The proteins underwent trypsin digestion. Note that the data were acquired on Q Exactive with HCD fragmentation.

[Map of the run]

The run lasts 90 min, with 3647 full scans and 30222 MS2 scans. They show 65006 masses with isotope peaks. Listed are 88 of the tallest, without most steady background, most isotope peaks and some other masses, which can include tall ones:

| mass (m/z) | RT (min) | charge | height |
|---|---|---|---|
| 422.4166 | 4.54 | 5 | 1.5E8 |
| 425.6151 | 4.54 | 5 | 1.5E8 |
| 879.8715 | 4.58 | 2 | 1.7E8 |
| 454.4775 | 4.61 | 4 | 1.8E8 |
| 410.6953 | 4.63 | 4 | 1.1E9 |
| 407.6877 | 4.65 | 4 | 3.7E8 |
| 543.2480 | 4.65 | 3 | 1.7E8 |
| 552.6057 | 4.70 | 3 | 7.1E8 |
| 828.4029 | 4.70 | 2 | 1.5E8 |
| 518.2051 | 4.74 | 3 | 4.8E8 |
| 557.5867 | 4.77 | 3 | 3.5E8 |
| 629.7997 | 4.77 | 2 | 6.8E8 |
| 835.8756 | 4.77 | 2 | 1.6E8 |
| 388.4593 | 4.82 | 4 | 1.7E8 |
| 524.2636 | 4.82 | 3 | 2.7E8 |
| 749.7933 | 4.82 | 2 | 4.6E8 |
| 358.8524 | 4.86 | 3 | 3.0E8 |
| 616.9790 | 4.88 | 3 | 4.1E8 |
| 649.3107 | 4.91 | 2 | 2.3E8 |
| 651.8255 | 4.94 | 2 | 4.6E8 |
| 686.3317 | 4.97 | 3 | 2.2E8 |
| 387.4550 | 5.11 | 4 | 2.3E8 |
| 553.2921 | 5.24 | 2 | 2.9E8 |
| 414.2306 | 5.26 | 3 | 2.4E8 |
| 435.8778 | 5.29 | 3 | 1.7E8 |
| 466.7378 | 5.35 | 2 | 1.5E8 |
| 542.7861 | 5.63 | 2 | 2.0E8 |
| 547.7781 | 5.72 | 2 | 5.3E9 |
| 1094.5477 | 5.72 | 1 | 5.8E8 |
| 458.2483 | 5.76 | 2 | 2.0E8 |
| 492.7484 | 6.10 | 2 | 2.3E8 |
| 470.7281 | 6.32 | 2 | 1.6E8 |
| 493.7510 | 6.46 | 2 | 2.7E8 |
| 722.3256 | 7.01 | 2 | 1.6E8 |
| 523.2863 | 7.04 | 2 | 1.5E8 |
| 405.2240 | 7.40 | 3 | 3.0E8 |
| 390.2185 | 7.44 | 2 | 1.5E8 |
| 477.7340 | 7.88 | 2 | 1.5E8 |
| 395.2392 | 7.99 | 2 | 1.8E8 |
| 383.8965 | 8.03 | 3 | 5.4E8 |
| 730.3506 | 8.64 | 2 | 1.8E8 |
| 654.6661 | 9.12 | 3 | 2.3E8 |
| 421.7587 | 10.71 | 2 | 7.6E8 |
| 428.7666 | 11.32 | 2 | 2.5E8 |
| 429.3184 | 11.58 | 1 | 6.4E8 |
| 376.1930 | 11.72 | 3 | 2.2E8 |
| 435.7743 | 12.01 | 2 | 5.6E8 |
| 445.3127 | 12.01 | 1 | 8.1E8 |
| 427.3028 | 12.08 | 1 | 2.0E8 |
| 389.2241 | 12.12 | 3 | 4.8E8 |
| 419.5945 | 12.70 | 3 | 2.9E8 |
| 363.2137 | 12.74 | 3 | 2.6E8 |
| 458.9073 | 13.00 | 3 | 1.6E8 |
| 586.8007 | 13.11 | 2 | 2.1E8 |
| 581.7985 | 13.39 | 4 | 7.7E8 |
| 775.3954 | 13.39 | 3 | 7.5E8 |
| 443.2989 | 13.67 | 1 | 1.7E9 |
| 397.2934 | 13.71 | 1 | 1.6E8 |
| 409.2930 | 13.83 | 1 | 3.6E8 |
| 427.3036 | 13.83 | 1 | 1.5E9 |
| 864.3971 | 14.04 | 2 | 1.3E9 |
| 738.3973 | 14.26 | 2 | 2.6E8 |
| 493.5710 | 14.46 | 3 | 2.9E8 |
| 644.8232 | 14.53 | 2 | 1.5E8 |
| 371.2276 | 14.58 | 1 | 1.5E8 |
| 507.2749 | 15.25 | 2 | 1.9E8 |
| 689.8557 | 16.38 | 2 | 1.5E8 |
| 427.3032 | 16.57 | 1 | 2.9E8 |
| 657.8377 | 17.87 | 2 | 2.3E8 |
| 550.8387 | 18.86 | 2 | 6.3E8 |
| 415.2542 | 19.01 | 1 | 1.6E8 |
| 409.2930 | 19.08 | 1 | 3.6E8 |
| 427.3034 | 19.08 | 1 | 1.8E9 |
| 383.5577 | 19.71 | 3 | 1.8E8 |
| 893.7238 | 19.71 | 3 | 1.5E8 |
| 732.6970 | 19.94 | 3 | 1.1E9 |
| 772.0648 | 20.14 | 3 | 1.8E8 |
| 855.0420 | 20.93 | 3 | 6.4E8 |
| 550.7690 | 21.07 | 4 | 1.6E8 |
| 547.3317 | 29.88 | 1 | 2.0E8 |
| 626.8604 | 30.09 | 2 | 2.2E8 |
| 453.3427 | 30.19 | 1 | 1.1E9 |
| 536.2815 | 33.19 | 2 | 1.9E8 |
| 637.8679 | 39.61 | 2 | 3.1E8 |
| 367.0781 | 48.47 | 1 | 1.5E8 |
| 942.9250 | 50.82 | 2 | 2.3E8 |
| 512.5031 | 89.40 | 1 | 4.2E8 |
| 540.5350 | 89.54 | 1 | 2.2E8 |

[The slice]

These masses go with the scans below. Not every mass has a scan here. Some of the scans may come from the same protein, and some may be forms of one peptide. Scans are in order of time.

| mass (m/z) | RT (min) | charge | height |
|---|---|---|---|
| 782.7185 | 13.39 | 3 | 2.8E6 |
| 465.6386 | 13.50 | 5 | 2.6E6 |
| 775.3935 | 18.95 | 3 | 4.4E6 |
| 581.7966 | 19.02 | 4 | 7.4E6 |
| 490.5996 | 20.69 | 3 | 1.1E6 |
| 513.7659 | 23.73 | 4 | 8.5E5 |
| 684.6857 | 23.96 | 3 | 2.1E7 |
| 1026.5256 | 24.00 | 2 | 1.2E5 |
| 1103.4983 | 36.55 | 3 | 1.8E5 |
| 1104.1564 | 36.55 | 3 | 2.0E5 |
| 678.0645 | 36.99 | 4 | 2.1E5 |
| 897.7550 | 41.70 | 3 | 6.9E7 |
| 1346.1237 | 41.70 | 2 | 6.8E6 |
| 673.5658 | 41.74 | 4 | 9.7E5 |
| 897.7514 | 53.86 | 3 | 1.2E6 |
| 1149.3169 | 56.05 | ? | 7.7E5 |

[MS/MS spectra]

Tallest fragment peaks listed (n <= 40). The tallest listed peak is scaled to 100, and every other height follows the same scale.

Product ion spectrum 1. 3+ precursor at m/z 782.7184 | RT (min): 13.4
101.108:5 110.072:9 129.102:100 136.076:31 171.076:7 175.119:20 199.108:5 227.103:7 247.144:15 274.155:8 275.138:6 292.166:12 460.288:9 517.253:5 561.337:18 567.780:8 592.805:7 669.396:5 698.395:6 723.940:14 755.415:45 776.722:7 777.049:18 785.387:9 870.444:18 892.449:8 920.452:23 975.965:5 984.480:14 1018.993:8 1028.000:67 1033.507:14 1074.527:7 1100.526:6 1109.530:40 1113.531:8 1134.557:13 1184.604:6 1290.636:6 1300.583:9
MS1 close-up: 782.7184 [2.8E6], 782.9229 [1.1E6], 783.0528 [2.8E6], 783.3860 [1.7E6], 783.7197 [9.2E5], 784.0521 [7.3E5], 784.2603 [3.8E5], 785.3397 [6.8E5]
Peak annotations: nothing assigned
Shortlist: none found

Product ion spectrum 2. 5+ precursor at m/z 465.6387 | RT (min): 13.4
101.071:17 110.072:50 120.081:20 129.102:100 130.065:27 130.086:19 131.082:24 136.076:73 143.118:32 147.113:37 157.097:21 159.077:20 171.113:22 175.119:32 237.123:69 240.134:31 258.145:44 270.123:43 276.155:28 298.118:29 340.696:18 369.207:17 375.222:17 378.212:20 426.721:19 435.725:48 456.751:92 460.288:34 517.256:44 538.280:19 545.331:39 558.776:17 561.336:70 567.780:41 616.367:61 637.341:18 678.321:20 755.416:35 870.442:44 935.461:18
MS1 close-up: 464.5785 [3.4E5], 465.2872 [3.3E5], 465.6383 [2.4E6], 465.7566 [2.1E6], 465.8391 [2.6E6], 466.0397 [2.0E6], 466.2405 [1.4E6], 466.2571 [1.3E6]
Peak annotations:
175.119,y1+ +R
460.288,y4+ +ALT
561.336,y5+ +T
755.416,y7+ +GH
378.212,y7++
870.442,y8+ +D
435.725,y8++
517.256,y9++ +Y
567.780,y10++ +T
678.321,b6+
935.461,b9+ +VSA
340.696,y6-H2O++
369.207,y7-H2O++
426.721,y8-H2O++
558.776,y10-H2O++
129.102,int VG-CO
131.082,int SA-CO
143.118,int AV-CO
157.097,int VG
159.077,int SA
171.113,int AV
240.134,int VSA-H2O
258.145,int VSA
101.071,imm(Q)
110.072,imm(H)
136.076,imm(Y)
Shortlist:
1. KYSQGNVSAVGVTYDGHTALTR, probability 90%

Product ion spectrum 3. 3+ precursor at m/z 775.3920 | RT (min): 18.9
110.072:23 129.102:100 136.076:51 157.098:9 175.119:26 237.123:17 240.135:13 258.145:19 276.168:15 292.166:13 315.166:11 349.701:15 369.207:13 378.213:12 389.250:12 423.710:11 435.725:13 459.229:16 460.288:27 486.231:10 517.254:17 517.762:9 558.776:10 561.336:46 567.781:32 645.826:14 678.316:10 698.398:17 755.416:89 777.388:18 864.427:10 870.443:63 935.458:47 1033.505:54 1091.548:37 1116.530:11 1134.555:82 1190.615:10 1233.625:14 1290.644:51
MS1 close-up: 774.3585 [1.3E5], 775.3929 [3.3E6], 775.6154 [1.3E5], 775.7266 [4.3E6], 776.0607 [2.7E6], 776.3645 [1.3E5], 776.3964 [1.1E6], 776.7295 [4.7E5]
Same neutral mass as scan 2, in a different charge state, but 5 min later. The peaks in common include that scan's y4+, y5+, y7+, y7++, y8+, y8++, y9++ and y10++.
Peak annotations:
175.119,y1+ +R
276.168,y2+ +T
389.250,y3+ +L
460.288,y4+ +A
561.336,y5+ +T
698.398,y6+ +H
349.701,y6++
755.416,y7+ +G
378.213,y7++
870.443,y8+ +D
435.725,y8++
1033.505,y9+ +Y
517.254,y9++
1134.555,y10+ +T
567.781,y10++
1233.625,y11+ +V
1290.644,y12+ +G
645.826,y12++
292.166,b2+ +KY
678.316,b6+
777.388,b7+ +V
864.427,b8+ +S
935.458,b9+ +A
517.762,b10++ +V
1091.548,b11+ +G
1190.615,b12+ +V
369.207,y7-H2O++
558.776,y10-H2O++
423.710,b8-H2O++
459.229,b9-H2O++
129.102,int VG-CO
157.098,int VG
240.135,int VSA-H2O
258.145,int VSA
315.166,int SAVG
110.072,imm(H)
136.076,imm(Y)
Shortlist:
1. KYSQGNVSAVGVTYDGHTALTR, probability 99%

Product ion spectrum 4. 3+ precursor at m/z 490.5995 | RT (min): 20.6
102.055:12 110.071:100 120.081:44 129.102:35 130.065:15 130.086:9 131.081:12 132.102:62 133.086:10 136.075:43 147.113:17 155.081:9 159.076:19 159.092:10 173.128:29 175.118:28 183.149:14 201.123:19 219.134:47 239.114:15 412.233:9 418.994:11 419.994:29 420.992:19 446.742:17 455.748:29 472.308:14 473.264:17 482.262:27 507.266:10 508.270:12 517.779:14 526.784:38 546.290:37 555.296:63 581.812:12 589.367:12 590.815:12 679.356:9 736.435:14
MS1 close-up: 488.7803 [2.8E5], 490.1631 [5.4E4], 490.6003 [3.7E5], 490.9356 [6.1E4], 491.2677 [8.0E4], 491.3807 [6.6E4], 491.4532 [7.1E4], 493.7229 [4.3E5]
Peak annotations:
132.102,y1+ +L
219.134,y2+ +S
239.114,b2+ +HT
412.233,b7++
455.748,b8++ +S
526.784,b10++ +AA
555.296,b11++ +G
590.815,b12++ +A
201.123,y2-H2O+
446.742,b8-H2O++
482.262,b9-H2O++
517.779,b10-H2O++
546.290,b11-H2O++
581.812,b12-H2O++
131.081,int SA-CO
159.076,int SA
110.071,imm(H)
120.081,imm(F)
Shortlist:
1. HTARFPISAAGAASL, probability 99%

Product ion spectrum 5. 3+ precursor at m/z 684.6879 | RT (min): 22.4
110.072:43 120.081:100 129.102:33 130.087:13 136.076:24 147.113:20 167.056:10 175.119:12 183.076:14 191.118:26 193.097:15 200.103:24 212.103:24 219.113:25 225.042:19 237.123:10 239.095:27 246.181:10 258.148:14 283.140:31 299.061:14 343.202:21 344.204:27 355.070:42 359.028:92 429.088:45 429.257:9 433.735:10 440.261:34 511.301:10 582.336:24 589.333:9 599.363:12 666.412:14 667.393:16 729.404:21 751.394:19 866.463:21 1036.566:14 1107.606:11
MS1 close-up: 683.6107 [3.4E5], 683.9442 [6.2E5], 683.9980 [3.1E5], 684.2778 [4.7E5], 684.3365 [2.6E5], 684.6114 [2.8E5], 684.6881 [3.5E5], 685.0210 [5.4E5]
Peak annotations:
175.119,y1+ +R
440.261,y4+ +PPA
511.301,y5+ +A
582.336,y6+ +A
729.404,y7+ +F
866.463,y8+ +H
433.735,y8++
1036.566,y10+ +GI
1107.606,y11+ +A
219.113,b2+ +FA
191.118,a2+
200.103,int AAG
283.140,int ANP
110.072,imm(H)
120.081,imm(F)
Shortlist:
1. FANPNAATSAAGIHFAAPPAR, probability 99%

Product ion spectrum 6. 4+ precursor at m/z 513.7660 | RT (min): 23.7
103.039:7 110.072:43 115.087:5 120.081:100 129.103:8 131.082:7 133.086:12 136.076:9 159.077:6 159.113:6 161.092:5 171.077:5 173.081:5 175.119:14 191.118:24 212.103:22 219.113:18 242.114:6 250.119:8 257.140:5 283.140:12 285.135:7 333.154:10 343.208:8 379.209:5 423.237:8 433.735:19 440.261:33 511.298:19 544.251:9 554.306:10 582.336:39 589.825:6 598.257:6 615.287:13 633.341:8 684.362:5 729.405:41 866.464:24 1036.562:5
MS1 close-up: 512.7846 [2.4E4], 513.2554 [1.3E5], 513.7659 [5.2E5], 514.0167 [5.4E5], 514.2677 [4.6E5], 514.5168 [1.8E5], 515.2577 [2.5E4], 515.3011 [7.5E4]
The same neutral mass as scan 5, in a different charge state. Shared peaks include scan 5's y1+, y4+, y5+, y6+, y7+, y8+, y8++ and y10+.
Peak annotations:
175.119,y1+ +R
343.208,y3+ +PA
440.261,y4+ +P
511.298,y5+ +A
582.336,y6+ +A
729.405,y7+ +F
866.464,y8+ +H
433.735,y8++
1036.562,y10+ +GI
554.306,y11++ +A
589.825,y12++ +A
633.341,y13++ +S
219.113,b2+ +FA
333.154,b3+ +N
544.251,b5+ +PN
615.287,b6+ +A
423.237,y4-NH3+
598.257,b6-NH3+
191.118,a2+
131.082,int SA-CO
159.077,int SA
212.103,int NP
257.140,int HF-CO
283.140,int ANP
285.135,int HF
379.209,int AGIH
110.072,imm(H)
120.081,imm(F)
Shortlist:
1. FANPNAATSAAGIHFAAPPAR, probability 99%

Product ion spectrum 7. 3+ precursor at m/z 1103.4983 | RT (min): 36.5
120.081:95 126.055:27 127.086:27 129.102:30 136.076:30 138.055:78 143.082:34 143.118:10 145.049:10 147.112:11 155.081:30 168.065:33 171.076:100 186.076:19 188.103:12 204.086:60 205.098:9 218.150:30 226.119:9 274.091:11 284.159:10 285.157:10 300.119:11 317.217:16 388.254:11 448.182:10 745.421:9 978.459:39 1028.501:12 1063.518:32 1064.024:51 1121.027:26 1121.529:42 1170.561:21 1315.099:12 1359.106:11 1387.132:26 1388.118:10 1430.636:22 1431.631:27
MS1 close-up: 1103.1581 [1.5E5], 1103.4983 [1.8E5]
Peak annotations:
147.112,y1+ +K
218.150,y2+ +A
317.217,y3+ +V
388.254,y4+ +A
745.421,y8+
978.459,y19++
1063.518,y21++ +AV
1121.027,y22++ +D
1170.561,y23++ +V
1315.099,y25++ +C[+57.0215]E
1387.132,y27++ +GS
1430.636,y28++ +S
448.182,b5+
129.102,y1-H2O+
120.081,imm(F)
136.076,imm(Y)
1064.024,y21++ M+1
1121.529,y22++ M+1
Shortlist:
1. DGFGASGSC[+57.0215]EVDAVC[+57.0215]ATQSGTRAYDNATAAVAK with an M+1 precursor, probability 90%

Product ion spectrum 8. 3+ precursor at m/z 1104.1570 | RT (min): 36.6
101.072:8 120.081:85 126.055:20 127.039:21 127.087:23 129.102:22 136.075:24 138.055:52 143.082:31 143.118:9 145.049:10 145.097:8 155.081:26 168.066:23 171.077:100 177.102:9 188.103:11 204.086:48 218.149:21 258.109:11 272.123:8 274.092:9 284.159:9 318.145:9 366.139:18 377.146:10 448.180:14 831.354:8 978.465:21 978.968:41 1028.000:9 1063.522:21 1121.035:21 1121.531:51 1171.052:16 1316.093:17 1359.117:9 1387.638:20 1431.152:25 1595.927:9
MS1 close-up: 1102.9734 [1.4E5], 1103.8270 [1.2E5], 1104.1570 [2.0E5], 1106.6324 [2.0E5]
Peak annotations:
218.149,y2+ +AK
978.968,y19++
1121.531,y22++ +DAV
1171.052,y23++ +V
1359.117,y26++ +SC[+57.0215]E
1387.638,y27++ +G
1431.152,y28++ +S
377.146,b4+
448.180,b5+ +A
129.102,y1-H2O+
101.072,imm(Q)
120.081,imm(F)
136.075,imm(Y)
Shortlist:
1. DGFGASGSC[+57.0215]EVDAVC[+57.0215]ATQSGTRAYDN[+0.9840]ATAAVAK with an M+2 precursor, probability 40%
2. DGFGASGSC[+57.0215]EVDAVC[+57.0215]ATQSGTRAYDNATAAVAK with an M+3 precursor, probability 40%
3. DGFGASGSC[+57.0215]EVDAVC[+57.0215]ATQ[+0.9840]SGTRAYDNATAAVAK with an M+2 precursor, probability 10%

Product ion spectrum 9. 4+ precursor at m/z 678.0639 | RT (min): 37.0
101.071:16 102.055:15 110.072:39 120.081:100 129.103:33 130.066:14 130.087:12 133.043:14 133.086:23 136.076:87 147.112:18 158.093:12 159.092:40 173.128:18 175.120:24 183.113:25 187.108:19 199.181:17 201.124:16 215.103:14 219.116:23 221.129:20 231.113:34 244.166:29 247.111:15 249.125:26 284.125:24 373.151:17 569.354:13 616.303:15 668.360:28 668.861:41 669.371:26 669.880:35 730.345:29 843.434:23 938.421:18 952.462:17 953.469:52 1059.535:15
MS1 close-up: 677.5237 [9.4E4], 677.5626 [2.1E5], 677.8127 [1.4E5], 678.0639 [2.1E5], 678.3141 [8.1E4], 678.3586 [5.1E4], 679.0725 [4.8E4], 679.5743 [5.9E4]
Peak annotations:
147.112,y1+ +K
244.166,y2+ +P
616.303,y6+
730.345,y7+ +N
843.434,y8+ +L
247.111,b2+ +M[+15.9949]V
129.103,y1-H2O+
130.087,y1-NH3+
183.113,b2-CH4SO+
219.116,a2+
120.081,imm(F)
133.043,imm(C(cam))
136.076,imm(Y)
Shortlist:
1. M[+15.9949]VFTSSADGGSYIC[+57.0215]TGTLLNNGNSPK with an M+2 precursor, probability 60%
2. none of these, probability 40%

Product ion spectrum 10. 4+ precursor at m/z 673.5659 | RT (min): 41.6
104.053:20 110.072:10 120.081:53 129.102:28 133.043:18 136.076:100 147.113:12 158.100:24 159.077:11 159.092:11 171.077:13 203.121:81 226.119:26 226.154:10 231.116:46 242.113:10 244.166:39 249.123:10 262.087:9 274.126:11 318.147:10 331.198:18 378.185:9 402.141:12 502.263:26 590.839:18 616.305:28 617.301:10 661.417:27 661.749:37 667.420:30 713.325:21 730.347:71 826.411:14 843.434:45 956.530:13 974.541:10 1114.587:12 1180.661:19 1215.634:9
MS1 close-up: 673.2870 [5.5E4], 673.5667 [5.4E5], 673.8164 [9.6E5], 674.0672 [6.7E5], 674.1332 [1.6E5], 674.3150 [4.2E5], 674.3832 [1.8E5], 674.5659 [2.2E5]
Peak annotations:
147.113,y1+ +K
244.166,y2+ +P
331.198,y3+ +S
502.263,y5+ +GN
616.305,y6+ +N
730.347,y7+ +N
843.434,y8+ +L
1114.587,y11+ +GTL
1215.634,y12+ +T
826.411,y15++ +YIC[+57.0215]
231.116,b2+ +MV
378.185,b3+ +F
129.102,y1-H2O+
226.154,y2-H2O+
713.325,y7-NH3+
203.121,a2+
159.077,int SA
249.123,int FT
262.087,int C[+57.0215]T
104.053,imm(M)
120.081,imm(F)
133.043,imm(C(cam))
136.076,imm(Y)
Shortlist:
1. MVFTSSADGGSYIC[+57.0215]TGTLLNNGNSPK, probability 99%

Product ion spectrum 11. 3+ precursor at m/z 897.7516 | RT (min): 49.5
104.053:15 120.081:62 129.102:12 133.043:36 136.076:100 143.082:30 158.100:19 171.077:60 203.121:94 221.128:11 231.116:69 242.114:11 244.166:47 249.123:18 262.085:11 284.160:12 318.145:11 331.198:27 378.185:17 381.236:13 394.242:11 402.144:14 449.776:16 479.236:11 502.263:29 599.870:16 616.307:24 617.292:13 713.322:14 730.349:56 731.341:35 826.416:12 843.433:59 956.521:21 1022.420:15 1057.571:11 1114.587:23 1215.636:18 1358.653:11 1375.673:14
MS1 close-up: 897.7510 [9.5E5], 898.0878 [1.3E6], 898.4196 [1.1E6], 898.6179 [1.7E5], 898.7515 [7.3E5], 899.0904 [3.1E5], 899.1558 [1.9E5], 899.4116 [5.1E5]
Same neutral mass as scan 10, in a different charge state, but 8 min later. Recurring here: scan 10's y3+, y5+, y6+, y7+, y8+, y11+, y12+ and y15++.
Peak annotations:
244.166,y2+ +PK
331.198,y3+ +S
502.263,y5+ +GN
616.307,y6+ +N
730.349,y7+ +N
843.433,y8+ +L
956.521,y9+ +L
1057.571,y10+ +T
1114.587,y11+ +G
1215.636,y12+ +T
1375.673,y13+ +C[+57.0215]
826.416,y15++ +YI
231.116,b2+ +MV
378.185,b3+ +F
479.236,b4+ +T
129.102,y1-H2O+
713.322,y7-NH3+
1022.420,b11-H2O+
203.121,a2+
221.128,int FT-CO
249.123,int FT
262.085,int C[+57.0215]T
104.053,imm(M)
120.081,imm(F)
133.043,imm(C(cam))
136.076,imm(Y)
Shortlist:
1. MVFTSSADGGSYIC[+57.0215]TGTLLNNGNSPK, probability 99%

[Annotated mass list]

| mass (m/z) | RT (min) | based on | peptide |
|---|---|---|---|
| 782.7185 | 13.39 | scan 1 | unknown |
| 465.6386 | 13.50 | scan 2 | KYSQGNVSAVGVTYDGHTALTR |
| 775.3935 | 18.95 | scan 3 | KYSQGNVSAVGVTYDGHTALTR |
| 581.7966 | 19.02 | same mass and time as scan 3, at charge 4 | KYSQGNVSAVGVTYDGHTALTR |
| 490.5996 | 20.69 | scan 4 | HTARFPISAAGAASL |
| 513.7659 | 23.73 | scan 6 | FANPNAATSAAGIHFAAPPAR |
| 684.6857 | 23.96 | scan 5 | FANPNAATSAAGIHFAAPPAR |
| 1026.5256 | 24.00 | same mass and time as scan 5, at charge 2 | FANPNAATSAAGIHFAAPPAR |
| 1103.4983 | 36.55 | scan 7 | DGFGASGSC[+57.0215]EVDAVC[+57.0215]ATQSGTRAYDNATAAVAK with an M+1 precursor |
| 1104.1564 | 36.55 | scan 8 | DGFGASGSC[+57.0215]EVDAVC[+57.0215]ATQSGTRAYDN[+0.9840]ATAAVAK with an M+2 precursor (uncertain) |
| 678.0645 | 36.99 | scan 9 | M[+15.9949]VFTSSADGGSYIC[+57.0215]TGTLLNNGNSPK with an M+2 precursor (uncertain) |
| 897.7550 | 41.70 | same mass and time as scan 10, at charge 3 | MVFTSSADGGSYIC[+57.0215]TGTLLNNGNSPK |
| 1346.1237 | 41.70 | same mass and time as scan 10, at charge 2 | MVFTSSADGGSYIC[+57.0215]TGTLLNNGNSPK |
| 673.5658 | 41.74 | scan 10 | MVFTSSADGGSYIC[+57.0215]TGTLLNNGNSPK |
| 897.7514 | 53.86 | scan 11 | MVFTSSADGGSYIC[+57.0215]TGTLLNNGNSPK |
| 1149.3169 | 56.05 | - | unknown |